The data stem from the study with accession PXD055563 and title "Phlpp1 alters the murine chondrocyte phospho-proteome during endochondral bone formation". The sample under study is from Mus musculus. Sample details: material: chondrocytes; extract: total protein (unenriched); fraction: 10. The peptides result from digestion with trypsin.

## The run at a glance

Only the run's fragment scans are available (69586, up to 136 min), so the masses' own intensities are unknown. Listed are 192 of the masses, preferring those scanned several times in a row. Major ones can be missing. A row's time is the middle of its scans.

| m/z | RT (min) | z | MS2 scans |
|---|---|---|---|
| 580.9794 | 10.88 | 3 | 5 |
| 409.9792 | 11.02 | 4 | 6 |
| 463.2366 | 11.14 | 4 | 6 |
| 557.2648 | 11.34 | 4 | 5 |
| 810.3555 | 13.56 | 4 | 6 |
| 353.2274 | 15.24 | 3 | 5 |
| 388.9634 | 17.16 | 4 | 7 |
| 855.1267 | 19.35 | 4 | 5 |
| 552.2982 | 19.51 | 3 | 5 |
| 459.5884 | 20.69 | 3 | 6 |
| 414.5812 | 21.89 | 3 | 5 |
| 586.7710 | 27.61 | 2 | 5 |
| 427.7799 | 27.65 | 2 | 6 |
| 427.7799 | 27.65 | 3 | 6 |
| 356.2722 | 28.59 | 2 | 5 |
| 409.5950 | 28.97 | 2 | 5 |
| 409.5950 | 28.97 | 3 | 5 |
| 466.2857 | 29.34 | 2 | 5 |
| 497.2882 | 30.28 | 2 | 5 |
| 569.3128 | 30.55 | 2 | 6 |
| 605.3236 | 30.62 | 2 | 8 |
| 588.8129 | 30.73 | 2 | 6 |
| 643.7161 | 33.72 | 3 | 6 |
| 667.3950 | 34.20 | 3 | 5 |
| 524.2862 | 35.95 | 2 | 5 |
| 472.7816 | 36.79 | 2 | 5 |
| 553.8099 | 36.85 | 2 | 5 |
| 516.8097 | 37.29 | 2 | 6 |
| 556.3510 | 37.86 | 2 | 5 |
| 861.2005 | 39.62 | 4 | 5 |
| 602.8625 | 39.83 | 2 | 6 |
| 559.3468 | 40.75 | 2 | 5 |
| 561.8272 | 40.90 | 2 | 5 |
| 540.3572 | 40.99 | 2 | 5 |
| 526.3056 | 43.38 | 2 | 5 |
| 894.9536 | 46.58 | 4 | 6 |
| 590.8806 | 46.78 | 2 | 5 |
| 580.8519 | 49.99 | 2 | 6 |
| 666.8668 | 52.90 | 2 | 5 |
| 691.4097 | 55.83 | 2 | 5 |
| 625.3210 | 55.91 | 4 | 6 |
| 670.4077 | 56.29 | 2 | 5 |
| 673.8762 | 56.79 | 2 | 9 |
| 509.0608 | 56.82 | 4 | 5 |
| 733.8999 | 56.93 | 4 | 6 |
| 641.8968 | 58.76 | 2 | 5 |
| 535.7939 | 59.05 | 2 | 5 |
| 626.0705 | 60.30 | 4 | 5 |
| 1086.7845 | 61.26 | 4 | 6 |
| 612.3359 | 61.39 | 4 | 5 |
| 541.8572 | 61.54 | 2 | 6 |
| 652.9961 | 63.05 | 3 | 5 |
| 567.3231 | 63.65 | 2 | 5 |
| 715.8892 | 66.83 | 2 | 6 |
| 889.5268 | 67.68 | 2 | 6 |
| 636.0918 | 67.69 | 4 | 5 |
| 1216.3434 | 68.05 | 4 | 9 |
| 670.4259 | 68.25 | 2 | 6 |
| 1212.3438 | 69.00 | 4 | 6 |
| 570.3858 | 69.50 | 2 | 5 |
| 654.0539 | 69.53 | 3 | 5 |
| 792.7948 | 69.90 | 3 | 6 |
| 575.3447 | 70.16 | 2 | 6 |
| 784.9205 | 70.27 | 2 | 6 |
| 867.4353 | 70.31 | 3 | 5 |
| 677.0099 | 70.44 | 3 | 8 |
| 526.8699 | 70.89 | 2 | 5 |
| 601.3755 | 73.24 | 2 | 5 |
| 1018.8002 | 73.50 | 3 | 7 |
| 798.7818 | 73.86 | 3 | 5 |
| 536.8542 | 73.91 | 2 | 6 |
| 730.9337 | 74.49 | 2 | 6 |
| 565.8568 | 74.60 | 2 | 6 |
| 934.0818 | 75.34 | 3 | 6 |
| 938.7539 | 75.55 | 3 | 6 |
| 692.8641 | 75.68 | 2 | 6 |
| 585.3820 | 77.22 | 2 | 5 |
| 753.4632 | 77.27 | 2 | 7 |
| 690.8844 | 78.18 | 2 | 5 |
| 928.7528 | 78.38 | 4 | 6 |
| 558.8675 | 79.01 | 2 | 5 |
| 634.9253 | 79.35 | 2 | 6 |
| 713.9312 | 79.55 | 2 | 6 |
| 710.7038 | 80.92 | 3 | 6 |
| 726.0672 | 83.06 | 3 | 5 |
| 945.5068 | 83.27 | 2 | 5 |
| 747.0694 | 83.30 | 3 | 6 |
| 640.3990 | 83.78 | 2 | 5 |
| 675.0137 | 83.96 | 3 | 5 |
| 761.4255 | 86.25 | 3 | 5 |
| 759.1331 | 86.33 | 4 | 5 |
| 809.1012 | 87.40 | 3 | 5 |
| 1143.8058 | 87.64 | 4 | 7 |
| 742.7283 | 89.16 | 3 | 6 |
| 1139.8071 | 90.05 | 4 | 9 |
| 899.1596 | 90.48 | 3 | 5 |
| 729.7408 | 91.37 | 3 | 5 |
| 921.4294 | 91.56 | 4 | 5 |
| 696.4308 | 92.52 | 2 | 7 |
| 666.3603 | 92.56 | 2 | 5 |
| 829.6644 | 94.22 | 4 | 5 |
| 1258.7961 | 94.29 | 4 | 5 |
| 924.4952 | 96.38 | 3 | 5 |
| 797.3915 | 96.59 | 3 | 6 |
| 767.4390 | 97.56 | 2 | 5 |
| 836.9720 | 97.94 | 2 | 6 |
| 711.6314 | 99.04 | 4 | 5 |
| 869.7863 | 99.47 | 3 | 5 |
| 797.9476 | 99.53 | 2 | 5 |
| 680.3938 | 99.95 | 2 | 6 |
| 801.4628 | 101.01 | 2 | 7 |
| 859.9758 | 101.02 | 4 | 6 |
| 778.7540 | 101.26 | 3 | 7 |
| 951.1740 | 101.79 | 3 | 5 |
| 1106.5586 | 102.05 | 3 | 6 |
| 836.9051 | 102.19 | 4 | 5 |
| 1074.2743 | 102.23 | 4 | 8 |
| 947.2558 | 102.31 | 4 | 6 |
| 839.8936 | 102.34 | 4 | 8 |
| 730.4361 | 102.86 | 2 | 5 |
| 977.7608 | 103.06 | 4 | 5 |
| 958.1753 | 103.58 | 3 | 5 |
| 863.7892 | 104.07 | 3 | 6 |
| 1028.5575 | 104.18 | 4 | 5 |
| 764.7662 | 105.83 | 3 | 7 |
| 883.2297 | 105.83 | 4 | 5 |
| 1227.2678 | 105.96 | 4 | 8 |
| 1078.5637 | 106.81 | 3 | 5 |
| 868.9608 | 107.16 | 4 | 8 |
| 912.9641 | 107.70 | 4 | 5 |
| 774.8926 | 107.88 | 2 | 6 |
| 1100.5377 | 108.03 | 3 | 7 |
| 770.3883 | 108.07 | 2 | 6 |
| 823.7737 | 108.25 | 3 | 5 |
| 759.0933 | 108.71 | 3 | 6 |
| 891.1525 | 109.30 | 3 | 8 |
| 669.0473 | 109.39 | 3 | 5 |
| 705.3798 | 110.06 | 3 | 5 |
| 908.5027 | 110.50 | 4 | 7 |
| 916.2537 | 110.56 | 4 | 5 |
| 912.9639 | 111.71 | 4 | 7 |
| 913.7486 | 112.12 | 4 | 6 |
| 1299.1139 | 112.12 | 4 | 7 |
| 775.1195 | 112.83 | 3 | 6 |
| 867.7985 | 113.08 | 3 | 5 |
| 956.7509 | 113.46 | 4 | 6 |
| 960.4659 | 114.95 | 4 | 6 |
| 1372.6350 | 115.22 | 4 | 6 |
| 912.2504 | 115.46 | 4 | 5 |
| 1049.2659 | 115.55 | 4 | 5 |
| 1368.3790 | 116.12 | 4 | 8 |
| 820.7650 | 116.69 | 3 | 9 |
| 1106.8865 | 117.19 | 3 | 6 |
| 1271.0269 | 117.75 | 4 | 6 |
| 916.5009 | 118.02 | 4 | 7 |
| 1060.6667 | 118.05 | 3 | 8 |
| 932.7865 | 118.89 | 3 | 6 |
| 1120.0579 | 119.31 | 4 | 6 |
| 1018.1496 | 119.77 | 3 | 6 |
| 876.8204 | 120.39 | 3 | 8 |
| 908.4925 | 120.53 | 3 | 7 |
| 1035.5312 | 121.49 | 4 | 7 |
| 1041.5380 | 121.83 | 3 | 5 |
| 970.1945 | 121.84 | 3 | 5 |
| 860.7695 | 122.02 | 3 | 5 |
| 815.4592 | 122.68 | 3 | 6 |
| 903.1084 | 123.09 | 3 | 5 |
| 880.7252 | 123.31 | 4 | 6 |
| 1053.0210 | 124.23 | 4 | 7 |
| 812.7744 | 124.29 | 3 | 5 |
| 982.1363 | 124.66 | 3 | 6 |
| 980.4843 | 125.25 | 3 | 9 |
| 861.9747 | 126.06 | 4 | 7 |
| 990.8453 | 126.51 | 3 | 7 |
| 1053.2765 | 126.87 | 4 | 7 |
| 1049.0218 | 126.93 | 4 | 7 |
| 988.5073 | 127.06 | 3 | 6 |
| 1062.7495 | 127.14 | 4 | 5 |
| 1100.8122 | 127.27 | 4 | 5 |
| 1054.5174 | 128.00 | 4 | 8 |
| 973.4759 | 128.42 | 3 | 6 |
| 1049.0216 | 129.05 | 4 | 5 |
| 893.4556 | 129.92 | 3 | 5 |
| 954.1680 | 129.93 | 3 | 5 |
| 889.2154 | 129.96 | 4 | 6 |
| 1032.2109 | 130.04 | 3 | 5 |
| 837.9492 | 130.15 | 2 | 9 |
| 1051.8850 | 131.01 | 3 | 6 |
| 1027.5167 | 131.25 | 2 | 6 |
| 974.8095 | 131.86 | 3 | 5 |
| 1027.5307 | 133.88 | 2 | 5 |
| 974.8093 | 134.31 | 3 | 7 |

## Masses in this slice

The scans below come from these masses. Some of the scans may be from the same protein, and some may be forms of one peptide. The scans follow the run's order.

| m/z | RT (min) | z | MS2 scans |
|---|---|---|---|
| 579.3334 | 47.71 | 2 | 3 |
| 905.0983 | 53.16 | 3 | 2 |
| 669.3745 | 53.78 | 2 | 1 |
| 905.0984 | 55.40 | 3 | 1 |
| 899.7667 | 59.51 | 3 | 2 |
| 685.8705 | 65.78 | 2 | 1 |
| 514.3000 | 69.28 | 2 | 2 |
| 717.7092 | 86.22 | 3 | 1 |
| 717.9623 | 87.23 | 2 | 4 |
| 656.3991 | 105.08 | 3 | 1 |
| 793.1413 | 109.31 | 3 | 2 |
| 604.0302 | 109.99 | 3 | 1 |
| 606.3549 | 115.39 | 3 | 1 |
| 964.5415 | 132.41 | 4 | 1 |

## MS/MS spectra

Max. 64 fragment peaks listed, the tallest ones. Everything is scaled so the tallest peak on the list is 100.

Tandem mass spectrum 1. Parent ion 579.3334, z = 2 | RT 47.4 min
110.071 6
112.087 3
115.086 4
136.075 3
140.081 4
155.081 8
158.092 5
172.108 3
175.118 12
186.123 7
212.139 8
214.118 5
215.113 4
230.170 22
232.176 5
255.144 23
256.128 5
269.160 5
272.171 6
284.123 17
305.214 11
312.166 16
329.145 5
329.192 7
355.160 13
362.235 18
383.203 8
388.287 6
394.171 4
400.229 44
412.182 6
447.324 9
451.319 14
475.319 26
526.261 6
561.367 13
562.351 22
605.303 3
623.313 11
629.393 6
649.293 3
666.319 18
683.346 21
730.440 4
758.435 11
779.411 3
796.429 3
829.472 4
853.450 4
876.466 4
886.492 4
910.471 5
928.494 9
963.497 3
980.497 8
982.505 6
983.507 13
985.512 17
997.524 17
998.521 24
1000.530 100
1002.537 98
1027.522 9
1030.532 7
Sequence: [TMTpro]-GLPGEAGPR (99%)
Protein: Collagen alpha-1(XI) chain (Col11a1, Q61245)
Assignments: y4 (400.229); b2 (475.319); y2-NH3 (255.144); y7 (683.346); b1 (362.235); y7-NH3 (666.319); internal PGE (284.123); y3-NH3 (312.166); internal PGEA (355.160); y1 (175.118); b5 (758.435); intact tag (305.214); a2 (447.324); y4-NH3 (383.203); y3 (329.192); b4 (629.393); y2 (272.171); internal PGEAG (412.182); y1-NH3 (158.092); b7 (886.492); a5 (730.440); b6 (829.472); y8 (796.429); immonium R-NH3 (112.087)

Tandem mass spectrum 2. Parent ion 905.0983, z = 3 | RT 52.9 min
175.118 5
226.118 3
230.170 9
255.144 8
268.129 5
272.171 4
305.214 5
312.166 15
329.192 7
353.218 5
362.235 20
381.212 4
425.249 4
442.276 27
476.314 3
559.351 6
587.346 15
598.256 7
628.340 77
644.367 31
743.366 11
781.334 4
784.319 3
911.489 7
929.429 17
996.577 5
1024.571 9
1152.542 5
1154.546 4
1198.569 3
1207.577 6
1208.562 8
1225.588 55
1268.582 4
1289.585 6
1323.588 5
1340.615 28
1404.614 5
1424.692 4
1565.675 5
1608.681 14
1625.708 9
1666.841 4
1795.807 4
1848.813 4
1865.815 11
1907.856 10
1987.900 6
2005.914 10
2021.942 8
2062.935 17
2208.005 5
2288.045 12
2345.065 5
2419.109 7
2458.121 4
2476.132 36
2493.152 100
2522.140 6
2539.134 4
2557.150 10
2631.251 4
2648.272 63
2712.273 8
Sequence: [TMTpro]-GPQGPP[Oxidation]GLP[Oxidation]GDDGM[Oxidation]RGEDGEIGPR (70%) / [TMTpro]-GPQGP[Oxidation]PGLP[Oxidation]GDDGM[Oxidation]RGEDGEIGPR (5%) / another sequence or form (25%)
Protein: Collagen alpha-1(XI) chain (Col11a1, Q61245), if the peptide is right
Assignments for the first candidate: y6 (628.340); y12-CH4SO (1225.588); b4 (644.367); y13-CH4SO (1340.615); y4 (442.276); b1 (362.235); y9 (929.429); y21-CH4SO (2062.935); y3-NH3 (312.166); b3 (587.346); y23-CH4SO (2288.045); y7 (743.366); y20-CH4SO (2005.914); b8 (1024.571); y16-CH4SO (1625.708); b18-CH4SO (2021.942); y2-NH3 (255.144); y3 (329.192); b7 (911.489); y12 (1289.585); a3 (559.351); b23-NH3 (2522.140); intact tag (305.214); b20-CH4SO (2208.005); internal GPP[Oxidation] (268.129); a8 (996.577); y1 (175.118); y13 (1404.614); internal PP[Oxidation]GL (381.212); y18-CH4SO (1795.807); b12 (1424.692); y2 (272.171); y4-NH3 (425.249)

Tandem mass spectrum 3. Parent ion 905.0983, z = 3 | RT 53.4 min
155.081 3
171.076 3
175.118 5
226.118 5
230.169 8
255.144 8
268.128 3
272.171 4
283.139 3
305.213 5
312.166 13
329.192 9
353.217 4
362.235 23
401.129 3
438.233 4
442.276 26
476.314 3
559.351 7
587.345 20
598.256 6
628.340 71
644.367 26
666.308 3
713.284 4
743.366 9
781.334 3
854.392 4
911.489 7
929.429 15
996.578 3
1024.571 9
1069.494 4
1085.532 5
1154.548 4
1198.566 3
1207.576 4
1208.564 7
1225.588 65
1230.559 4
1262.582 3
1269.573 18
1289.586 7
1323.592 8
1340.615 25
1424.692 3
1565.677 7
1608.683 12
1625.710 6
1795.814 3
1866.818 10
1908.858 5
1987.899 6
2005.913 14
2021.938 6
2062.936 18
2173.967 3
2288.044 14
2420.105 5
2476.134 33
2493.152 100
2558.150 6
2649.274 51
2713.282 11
Sequence: [TMTpro]-GPQGPP[Oxidation]GLP[Oxidation]GDDGM[Oxidation]RGEDGEIGPR (70%) / [TMTpro]-GPQGP[Oxidation]PGLP[Oxidation]GDDGM[Oxidation]RGEDGEIGPR (5%) / another sequence or form (25%)
Protein: Collagen alpha-1(XI) chain (Col11a1, Q61245), if the peptide is right
Assignments for the first candidate: y6 (628.340); y12-CH4SO (1225.588); b4 (644.367); y4 (442.276); y13-CH4SO (1340.615); b1 (362.235); b3 (587.345); y21-CH4SO (2062.936); y9 (929.429); y23-CH4SO (2288.044); y20-CH4SO (2005.913); y3-NH3 (312.166); p (2713.282); y7 (743.366); b8 (1024.571); y3 (329.192); y2-NH3 (255.144); b7 (911.489); y12 (1289.586); a3 (559.351); b18-CH4SO (2021.938); y16-CH4SO (1625.710); y1 (175.118); intact tag (305.213); y19-CH4SO (1908.858); y10 (1085.532); y8-H2O (854.392); y2 (272.171); internal GPP[Oxidation] (268.128); y18-CH4SO (1795.814); a8 (996.578); internal P[Oxidation]GDD (401.129); internal PQG (283.139); b12 (1424.692)

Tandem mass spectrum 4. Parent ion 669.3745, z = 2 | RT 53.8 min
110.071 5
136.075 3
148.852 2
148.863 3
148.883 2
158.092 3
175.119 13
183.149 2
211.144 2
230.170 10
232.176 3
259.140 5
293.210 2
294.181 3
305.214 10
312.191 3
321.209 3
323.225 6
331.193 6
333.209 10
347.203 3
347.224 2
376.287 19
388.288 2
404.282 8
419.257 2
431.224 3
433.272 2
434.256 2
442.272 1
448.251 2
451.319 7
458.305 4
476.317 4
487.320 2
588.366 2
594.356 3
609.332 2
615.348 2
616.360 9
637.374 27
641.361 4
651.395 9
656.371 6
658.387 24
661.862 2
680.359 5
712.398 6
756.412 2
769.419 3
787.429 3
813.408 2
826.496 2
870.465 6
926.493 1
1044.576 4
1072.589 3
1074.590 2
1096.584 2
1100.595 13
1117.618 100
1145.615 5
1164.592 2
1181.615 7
Sequence: [TMTpro]-VM[Oxidation]EPLTATR (99%)
Protein: Suppressor of SWI4 1 homolog (Ppan, Q91YU8)
Assignments: p-CH4SO++ (637.374); y6 (658.387); a1 (376.287); y1 (175.119); intact tag (305.214); b3-CH4SO (616.360); b1 (404.282); y8-CH4SO (870.465); b8-H2O (1145.615); y2-NH3 (259.140); b3 (680.359); y6-NH3 (641.361); b7-H2O (1044.576); y3 (347.203); y4-NH3 (431.224); internal PLT-H2O (294.181); y7 (787.429); y1-NH3 (158.092); internal PLT (312.191); y7-H2O (769.419); b5-CH4SO (826.496); b2-CH4SO (487.320); y4 (448.251)

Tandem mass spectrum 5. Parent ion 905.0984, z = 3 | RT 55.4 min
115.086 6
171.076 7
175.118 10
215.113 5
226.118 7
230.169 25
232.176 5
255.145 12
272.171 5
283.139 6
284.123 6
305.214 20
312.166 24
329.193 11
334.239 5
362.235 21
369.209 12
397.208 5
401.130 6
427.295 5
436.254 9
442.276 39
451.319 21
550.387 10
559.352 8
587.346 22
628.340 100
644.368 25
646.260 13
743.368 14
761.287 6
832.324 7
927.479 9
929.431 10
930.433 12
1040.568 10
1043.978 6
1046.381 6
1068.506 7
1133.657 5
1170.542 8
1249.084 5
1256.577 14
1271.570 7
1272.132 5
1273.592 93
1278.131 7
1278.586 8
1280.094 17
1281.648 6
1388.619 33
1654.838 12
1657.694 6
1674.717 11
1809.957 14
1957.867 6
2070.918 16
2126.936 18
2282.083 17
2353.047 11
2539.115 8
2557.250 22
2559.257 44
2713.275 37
Sequence: [TMTpro]-GPQGP[Oxidation]P[Oxidation]GLP[Oxidation]GDDGMRGEDGEIGPR (75%) / another sequence or form (25%)
Protein: Collagen alpha-1(XI) chain (Col11a1, Q61245), if the peptide is right
Assignments: y6 (628.340); y12 (1273.592); y4 (442.276); p (2713.275); y13 (1388.619); b4 (644.368); y3-NH3 (312.166); b3 (587.346); b1 (362.235); intact tag (305.214); y21 (2126.936); y7 (743.368); y12-NH3 (1256.577); y9 M+1 (930.433); y2-NH3 (255.145); y3 (329.193); y9 (929.431); b8 (1040.568); y1 (175.118); b7 (927.479); a3 (559.352); y10-NH3 (1068.506); internal GP[Oxidation] (171.076); internal PQ (226.118); internal GP[Oxidation]P[Oxidation] (284.123); internal PQG (283.139); internal P[Oxidation]GDD (401.130); internal P[Oxidation]P[Oxidation]GL (397.208); y2 (272.171); a1 (334.239)

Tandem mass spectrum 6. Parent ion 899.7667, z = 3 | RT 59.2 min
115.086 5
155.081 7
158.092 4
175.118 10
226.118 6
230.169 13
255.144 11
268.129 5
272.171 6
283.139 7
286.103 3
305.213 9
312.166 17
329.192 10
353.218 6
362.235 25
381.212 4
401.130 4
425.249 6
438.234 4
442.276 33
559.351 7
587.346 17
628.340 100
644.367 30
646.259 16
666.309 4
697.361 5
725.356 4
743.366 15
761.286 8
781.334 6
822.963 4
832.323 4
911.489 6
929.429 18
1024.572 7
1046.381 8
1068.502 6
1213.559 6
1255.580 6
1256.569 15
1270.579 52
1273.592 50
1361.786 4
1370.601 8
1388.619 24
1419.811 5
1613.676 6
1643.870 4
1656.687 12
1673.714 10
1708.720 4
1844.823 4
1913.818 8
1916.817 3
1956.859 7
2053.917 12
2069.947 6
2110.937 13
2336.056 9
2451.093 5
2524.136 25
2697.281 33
Sequence: [TMTpro]-GPQGPP[Oxidation]GLP[Oxidation]GDDGMRGEDGEIGPR (70%) / another sequence or form (30%)
Protein: Collagen alpha-1(XI) chain (Col11a1, Q61245), if the peptide is right
Assignments: y6 (628.340); y12 (1273.592); p (2697.281); y4 (442.276); b4 (644.367); b1 (362.235); y13 (1388.619); y9 (929.429); y3-NH3 (312.166); b3 (587.346); y12-NH3 (1256.569); y7 (743.366); y21 (2110.937); y20 (2053.917); y16-NH3 (1656.687); y2-NH3 (255.144); y16 (1673.714); y3 (329.192); y1 (175.118); intact tag (305.213); y23 (2336.056); y13-H2O (1370.601); a3 (559.351); b8 (1024.572); internal PQG (283.139); internal GP (155.081); y19 (1956.859); b22++ (1213.559); y4-NH3 (425.249); internal PQ (226.118); b18 (2069.947); b7 (911.489); y12-H2O (1255.580); y10-NH3 (1068.502); y2 (272.171); internal GPP[Oxidation] (268.129); internal P[Oxidation]GDD (401.130); internal PP[Oxidation]GL (381.212); y7-H2O (725.356); y1-NH3 (158.092); internal P[Oxidation]GD (286.103)

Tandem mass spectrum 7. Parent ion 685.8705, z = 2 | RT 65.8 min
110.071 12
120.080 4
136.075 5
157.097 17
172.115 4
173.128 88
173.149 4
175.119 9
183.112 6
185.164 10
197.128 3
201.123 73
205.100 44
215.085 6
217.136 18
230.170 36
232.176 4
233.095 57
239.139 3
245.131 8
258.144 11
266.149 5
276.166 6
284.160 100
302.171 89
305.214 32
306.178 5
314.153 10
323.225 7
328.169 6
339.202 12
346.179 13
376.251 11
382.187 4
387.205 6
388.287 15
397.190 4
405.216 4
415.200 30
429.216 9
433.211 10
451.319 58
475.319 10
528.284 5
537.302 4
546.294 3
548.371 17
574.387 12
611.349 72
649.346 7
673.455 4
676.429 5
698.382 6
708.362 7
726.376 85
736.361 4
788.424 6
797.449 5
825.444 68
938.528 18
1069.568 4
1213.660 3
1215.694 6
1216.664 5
Sequence: TVTMIVDC[Carbamidomethyl]K[TMTpro] (99%)
Protein: Collagen alpha-1(XI) chain (Col11a1, Q61245)
Assignments: b3-H2O (284.160); b3 (302.171); a2 (173.128); y3 (726.376); b2 (201.123); y2 (611.349); y4 (825.444); y1 (451.319); internal TM (233.095); internal TM-CO (205.100); intact tag (305.214); b4-H2O (415.200); internal MI-CO (217.136); y5 (938.528); internal TMI (346.179); b4 (433.211); internal MI (245.131); y3-H2O (708.362); internal TMI-H2O (328.169); internal TM-H2O (215.085); b2-H2O (183.112); b5-H2O (528.284); a4 (405.216); y6 (1069.568); b5 (546.294)

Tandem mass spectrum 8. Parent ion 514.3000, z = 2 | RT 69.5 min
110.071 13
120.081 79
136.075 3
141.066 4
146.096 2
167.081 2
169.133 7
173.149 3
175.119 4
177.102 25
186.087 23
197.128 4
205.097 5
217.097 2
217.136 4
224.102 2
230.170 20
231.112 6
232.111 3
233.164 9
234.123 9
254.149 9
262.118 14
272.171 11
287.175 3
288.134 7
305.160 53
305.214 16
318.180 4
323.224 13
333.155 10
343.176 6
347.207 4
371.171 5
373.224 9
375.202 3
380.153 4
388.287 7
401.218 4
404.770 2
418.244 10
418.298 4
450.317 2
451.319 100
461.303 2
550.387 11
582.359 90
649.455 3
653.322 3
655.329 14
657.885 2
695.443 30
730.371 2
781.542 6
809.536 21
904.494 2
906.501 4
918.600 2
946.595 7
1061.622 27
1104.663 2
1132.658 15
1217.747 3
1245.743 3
Sequence: AGGFLMK[TMTpro] (90%)
Protein: Phosphoglycerate kinase 1 (Pgk1, P09411)
Assignments: y1 (451.319); y2 (582.359); immonium F (120.081); a4 (305.160); y3 (695.443); internal GF-CO (177.102); b3 (186.087); intact tag (305.214); internal GGF (262.118); b4 (333.155); internal GF (205.097); internal GFL (318.180); internal GGFL (375.202)

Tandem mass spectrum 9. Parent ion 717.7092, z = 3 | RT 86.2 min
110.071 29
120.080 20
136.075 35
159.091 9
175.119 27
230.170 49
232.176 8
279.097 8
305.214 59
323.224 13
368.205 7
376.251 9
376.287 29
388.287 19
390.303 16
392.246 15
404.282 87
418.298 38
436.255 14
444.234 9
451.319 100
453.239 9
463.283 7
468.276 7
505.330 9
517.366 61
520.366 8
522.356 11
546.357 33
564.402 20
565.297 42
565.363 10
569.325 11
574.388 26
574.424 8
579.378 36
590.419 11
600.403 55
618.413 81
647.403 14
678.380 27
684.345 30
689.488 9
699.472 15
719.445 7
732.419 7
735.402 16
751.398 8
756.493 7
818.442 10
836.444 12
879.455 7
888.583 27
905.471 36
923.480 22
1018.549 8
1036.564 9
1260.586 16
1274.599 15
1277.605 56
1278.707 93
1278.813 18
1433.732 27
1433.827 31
Sequence: [TMTpro]-MEIGTSLYDEEGAK[TMTpro] (99%)
Protein: Phosphoglycerate kinase 1 (Pgk1, P09411)
Assignments: y1 (451.319); intact tag (305.214); b2 (565.297); b6-H2O (905.471); y3 (579.378); immonium Y (136.075); b3 (678.380); b6 (923.480); b4 (735.402); b1 (436.255); b5 (836.444); y2 (522.356); b5-H2O (818.442); y2-NH3 (505.330); b7 (1036.564); b7-H2O (1018.549)

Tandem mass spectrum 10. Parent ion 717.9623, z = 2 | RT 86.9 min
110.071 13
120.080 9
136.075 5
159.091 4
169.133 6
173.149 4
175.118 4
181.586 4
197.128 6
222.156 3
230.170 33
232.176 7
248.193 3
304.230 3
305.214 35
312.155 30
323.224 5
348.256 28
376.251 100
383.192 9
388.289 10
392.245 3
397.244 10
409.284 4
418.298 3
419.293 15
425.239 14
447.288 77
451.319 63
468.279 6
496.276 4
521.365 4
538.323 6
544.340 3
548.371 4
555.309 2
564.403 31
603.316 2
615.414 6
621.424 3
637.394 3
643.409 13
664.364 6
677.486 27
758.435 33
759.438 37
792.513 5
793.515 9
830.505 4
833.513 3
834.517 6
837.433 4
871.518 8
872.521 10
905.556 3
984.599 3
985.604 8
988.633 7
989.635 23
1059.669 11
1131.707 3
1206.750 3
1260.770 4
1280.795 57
Sequence: [TMTpro]-AAPVDILK[TMTpro] (99%)
Protein: Collagen alpha-1(XI) chain (Col11a1, Q61245)
Assignments: b1 (376.251); b2 (447.288); y1 (451.319); intact tag (305.214); b5 (758.435); y2 (564.403); internal PVD (312.155); a1 (348.256); y3 (677.486); a2 (419.293); internal PVDI (425.239); b4 (643.409); y7 (1059.669); internal APVD (383.192); b6 (871.518); y6 (988.633); a4 (615.414); internal PVDIL (538.323); internal PV-CO (169.133); internal PV (197.128); y4 (792.513); b3 (544.340); b7 (984.599)

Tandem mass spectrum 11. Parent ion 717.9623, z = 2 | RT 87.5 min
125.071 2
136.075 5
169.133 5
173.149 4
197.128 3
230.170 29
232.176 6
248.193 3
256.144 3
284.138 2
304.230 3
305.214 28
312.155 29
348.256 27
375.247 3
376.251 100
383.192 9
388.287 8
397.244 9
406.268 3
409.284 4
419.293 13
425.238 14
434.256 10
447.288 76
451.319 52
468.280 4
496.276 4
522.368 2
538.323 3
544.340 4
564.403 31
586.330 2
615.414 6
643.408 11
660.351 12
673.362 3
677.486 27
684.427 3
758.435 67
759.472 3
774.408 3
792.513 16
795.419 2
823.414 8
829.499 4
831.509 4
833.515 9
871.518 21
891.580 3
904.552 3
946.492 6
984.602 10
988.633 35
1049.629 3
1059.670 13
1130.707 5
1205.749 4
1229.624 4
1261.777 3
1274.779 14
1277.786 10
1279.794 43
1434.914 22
The same precursor as scan 10. Recurring here: that scan's b6, b7, y1, y2, y3, y4, y6 and y7.
Sequence: [TMTpro]-AAPVDILK[TMTpro] (99%)
Protein: Collagen alpha-1(XI) chain (Col11a1, Q61245)
Assignments: b1 (376.251); b2 (447.288); b5 (758.435); y1 (451.319); y6 (988.633); y2 (564.403); internal PVD (312.155); intact tag (305.214); a1 (348.256); y3 (677.486); p (1434.914); b6 (871.518); y4 (792.513); internal PVDI (425.238); a2 (419.293); y7 (1059.670); b4 (643.408); b7 (984.602); internal APVD (383.192); a4 (615.414); internal PV-CO (169.133); b3 (544.340); internal PV (197.128); y5 (891.580); internal PVDIL (538.323)

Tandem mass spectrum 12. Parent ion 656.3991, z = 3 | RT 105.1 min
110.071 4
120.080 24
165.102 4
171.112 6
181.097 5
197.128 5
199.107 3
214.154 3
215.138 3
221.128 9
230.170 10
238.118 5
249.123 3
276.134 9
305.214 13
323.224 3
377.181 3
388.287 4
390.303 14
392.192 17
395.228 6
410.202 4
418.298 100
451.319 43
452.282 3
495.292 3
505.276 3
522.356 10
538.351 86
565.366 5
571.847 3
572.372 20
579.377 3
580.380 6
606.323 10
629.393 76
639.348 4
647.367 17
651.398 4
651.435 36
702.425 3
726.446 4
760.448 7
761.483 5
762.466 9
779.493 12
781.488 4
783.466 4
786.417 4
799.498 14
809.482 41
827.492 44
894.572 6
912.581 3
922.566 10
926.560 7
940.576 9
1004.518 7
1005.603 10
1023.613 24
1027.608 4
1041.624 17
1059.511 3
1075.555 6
Sequence: [TMTpro]-LPGGPTLTFQISK[TMTpro] (99%)
Protein: Suppressor of SWI4 1 homolog (Ppan, Q91YU8)
Assignments: b1 (418.298); y2 (538.351); b4 (629.393); b6 (827.492); y1 (451.319); b6-H2O (809.482); y3 (651.435); immonium F (120.080); b8-H2O (1023.613); b3 (572.372); b8 (1041.624); a6 (799.498); a1 (390.303); intact tag (305.214); y4 (779.493); b7-H2O (922.566); y4-NH3 (762.466); internal FQ (276.134); internal TF-CO (221.128); b7 (940.576); y5 (926.560); internal PT-CO (171.112); internal PT-H2O (181.097); y4-H2O (761.483); internal TL-H2O (197.128); internal PGGPT (410.202); b5 (726.446); y6 (1027.608); internal TF (249.123); internal TL (215.138); internal PT (199.107); a7 (912.581); internal TFQ (377.181)

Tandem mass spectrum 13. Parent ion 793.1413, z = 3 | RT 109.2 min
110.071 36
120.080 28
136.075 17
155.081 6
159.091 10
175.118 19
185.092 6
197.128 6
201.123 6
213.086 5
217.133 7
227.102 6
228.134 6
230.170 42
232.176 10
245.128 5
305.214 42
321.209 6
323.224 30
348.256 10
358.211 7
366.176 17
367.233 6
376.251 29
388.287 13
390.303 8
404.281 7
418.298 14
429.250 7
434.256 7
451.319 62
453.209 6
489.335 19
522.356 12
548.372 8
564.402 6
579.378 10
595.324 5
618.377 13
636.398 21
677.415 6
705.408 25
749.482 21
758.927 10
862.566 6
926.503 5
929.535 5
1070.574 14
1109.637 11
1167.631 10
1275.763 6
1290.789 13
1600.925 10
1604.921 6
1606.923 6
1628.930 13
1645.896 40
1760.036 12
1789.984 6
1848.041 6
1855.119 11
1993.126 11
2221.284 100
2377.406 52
Sequence: [TMTpro]-ALESPERPFLAILGGAK[TMTpro] (99%)
Protein: Phosphoglycerate kinase 1 (Pgk1, P09411)
Assignments: y1 (451.319); p (2377.406); intact tag (305.214); b1 (376.251); immonium F (120.080); b4 (705.408); y4 (636.398); y5 (749.482); b2 (489.335); b7-NH3 (1070.574); b3 (618.377); b12 (1628.930); y2 (522.356); y14 (1760.036); y3 (579.378); a1 (348.256); a12 (1600.925); b8-NH3 (1167.631); internal PFL (358.211); internal PFLA (429.250); y6 (862.566); internal LGG (228.134); a4 (677.415)

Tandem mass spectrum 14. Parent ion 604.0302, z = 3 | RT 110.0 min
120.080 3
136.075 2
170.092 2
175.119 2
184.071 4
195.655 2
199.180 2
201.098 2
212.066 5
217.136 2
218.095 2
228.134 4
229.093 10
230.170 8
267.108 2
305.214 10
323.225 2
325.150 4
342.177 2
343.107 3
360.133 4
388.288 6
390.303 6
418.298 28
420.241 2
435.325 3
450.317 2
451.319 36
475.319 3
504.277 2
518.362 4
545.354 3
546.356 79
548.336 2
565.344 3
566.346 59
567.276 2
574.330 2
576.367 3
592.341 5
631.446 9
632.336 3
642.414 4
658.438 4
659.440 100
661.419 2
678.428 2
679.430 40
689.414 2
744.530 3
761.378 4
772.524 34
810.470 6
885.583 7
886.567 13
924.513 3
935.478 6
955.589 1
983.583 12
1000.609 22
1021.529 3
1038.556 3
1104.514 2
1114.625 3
Sequence: [TMTpro]-IQLINNMLDK[TMTpro] (99%)
Protein: Phosphoglycerate kinase 1 (Pgk1, P09411)
Assignments: b3 (659.440); b2 (546.356); y2 (566.346); y3 (679.430); y1 (451.319); b4 (772.524); b1 (418.298); b6 (1000.609); b5 (886.567); b6-NH3 (983.583); intact tag (305.214); internal NN (229.093); a3 (631.446); y4 (810.470); a1 (390.303); b3-NH3 (642.414); a2 (518.362); internal IN (228.134); internal NNM (360.133); a4 (744.530); y5 (924.513); b7-NH3 (1114.625); y6 (1038.556); y6-NH3 (1021.529); internal NN-CO (201.098); internal INN (342.177); y2-H2O (548.336); y3-H2O (661.419)

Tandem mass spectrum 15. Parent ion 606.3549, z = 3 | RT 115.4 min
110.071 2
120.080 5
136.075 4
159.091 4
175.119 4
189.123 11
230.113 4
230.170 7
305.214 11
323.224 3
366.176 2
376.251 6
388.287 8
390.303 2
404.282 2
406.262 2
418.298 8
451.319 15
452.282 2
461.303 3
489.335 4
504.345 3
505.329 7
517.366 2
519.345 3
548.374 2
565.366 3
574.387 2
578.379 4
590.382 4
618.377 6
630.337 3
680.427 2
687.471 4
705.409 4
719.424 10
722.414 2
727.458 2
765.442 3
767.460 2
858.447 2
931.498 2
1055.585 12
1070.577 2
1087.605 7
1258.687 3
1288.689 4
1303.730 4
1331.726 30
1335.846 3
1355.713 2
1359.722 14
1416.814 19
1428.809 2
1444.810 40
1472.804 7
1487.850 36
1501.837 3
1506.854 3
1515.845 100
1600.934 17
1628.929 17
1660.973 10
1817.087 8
Against scan 13, this peptide measures about 560.36 Da lighter. Recurring here: scan 13's b1, b2, b3, b4 and b12. Shifted by that mass: that scan's y5 to 189.123 (y2 here).
Sequence: [TMTpro]-ALESPERPFLAILG (99%)
Protein: Phosphoglycerate kinase 1 (Pgk1, P09411)
Assignments: b11 (1515.845); b10 (1444.810); a11 (1487.850); b9 (1331.726); a10 (1416.814); b12 (1628.929); a12 (1600.934); intact tag (305.214); y2 (189.123); b7 (1087.605); b3 (618.377); b1 (376.251); immonium F (120.080); b4 (705.409); a9 (1303.730); a3 (590.382); b2 (489.335); b7-NH3 (1070.577); b6 (931.498)

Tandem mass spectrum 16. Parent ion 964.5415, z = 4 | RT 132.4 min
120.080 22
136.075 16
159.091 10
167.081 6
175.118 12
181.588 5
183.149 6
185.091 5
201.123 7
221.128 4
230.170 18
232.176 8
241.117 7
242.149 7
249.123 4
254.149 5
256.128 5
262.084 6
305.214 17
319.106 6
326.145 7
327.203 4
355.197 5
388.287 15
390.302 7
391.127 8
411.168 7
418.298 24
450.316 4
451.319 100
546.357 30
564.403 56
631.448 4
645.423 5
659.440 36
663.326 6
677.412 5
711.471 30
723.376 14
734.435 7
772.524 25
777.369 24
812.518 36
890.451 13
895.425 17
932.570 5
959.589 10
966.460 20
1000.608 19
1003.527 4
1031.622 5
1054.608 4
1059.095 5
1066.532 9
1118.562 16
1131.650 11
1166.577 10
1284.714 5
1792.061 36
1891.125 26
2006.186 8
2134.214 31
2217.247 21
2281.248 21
Relative to scan 14, the neutral mass is about 2045.07 Da heavier. The peaks in common include scan 14's b1, b2, b3, b4, b6 and y1.
Sequence: [TMTpro]-IQLINNMLDK[TMTpro]VNEM[Oxidation]IIGGGM[Oxidation]AFTFLK[TMTpro] (99%)
Protein: Phosphoglycerate kinase 1 (Pgk1, P09411)
Assignments: y1 (451.319); y2 (564.403); b10 (1792.061); y4 (812.518); b3 (659.440); b13 (2134.214); y3 (711.471); b2 (546.357); b11 (1891.125); b4 (772.524); b1 (418.298); immonium F (120.080); b14-CH4SO (2217.247); b14 (2281.248); b6 (1000.608); intact tag (305.214); b7 (1131.650); y5 (959.589); internal NEM[Oxidation] (391.127); internal QL (242.149); a1 (390.302); internal GGGM[Oxidation] (319.106); internal GGM[Oxidation] (262.084); b13-NH3++ (1059.095); internal FT-CO (221.128); a3 (631.448); internal FT (249.123)

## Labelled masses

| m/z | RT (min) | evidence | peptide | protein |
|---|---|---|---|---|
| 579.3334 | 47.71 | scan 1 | [TMTpro]-GLPGEAGPR | Col11a1 |
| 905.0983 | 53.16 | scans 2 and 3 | [TMTpro]-GPQGPP[Oxidation]GLP[Oxidation]GDDGM[Oxidation]RGEDGEIGPR (uncertain) | Col11a1, if the peptide is right |
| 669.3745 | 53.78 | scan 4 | [TMTpro]-VM[Oxidation]EPLTATR | Ppan |
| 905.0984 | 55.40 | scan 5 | [TMTpro]-GPQGP[Oxidation]P[Oxidation]GLP[Oxidation]GDDGMRGEDGEIGPR (uncertain) | Col11a1, if the peptide is right |
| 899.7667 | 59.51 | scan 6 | [TMTpro]-GPQGPP[Oxidation]GLP[Oxidation]GDDGMRGEDGEIGPR (uncertain) | Col11a1, if the peptide is right |
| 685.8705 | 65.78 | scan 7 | TVTMIVDC[Carbamidomethyl]K[TMTpro] | Col11a1 |
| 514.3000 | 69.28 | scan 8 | AGGFLMK[TMTpro] | Pgk1 |
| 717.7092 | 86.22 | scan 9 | [TMTpro]-MEIGTSLYDEEGAK[TMTpro] | Pgk1 |
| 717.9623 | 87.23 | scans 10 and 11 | [TMTpro]-AAPVDILK[TMTpro] | Col11a1 |
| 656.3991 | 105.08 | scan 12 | [TMTpro]-LPGGPTLTFQISK[TMTpro] | Ppan |
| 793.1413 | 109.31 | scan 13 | [TMTpro]-ALESPERPFLAILGGAK[TMTpro] | Pgk1 |
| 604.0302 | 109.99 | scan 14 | [TMTpro]-IQLINNMLDK[TMTpro] | Pgk1 |
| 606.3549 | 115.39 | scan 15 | [TMTpro]-ALESPERPFLAILG | Pgk1 |
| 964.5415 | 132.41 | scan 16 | [TMTpro]-IQLINNMLDK[TMTpro]VNEM[Oxidation]IIGGGM[Oxidation]AFTFLK[TMTpro] | Pgk1 |

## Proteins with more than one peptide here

- Scans 1, 7, 10 and 11: 3 peptides of Collagen alpha-1(XI) chain (Col11a1, Q61245). These scans cover residues 35-42, 174-182 and 641-649 of its 1804 residues. Scans 2, 3, 5 and 6 may belong here too.
- Scans 4 and 12: 2 peptides of Suppressor of SWI4 1 homolog (Ppan, Q91YU8). These scans cover residues 53-61 and 102-114 of its 470 residues.
- Scans 8, 9, 13, 14, 15 and 16: 6 peptides of Phosphoglycerate kinase 1 (Pgk1, P09411). These scans cover residues 185-191, 200-216, 221-246 and 251-264 of its 417 residues.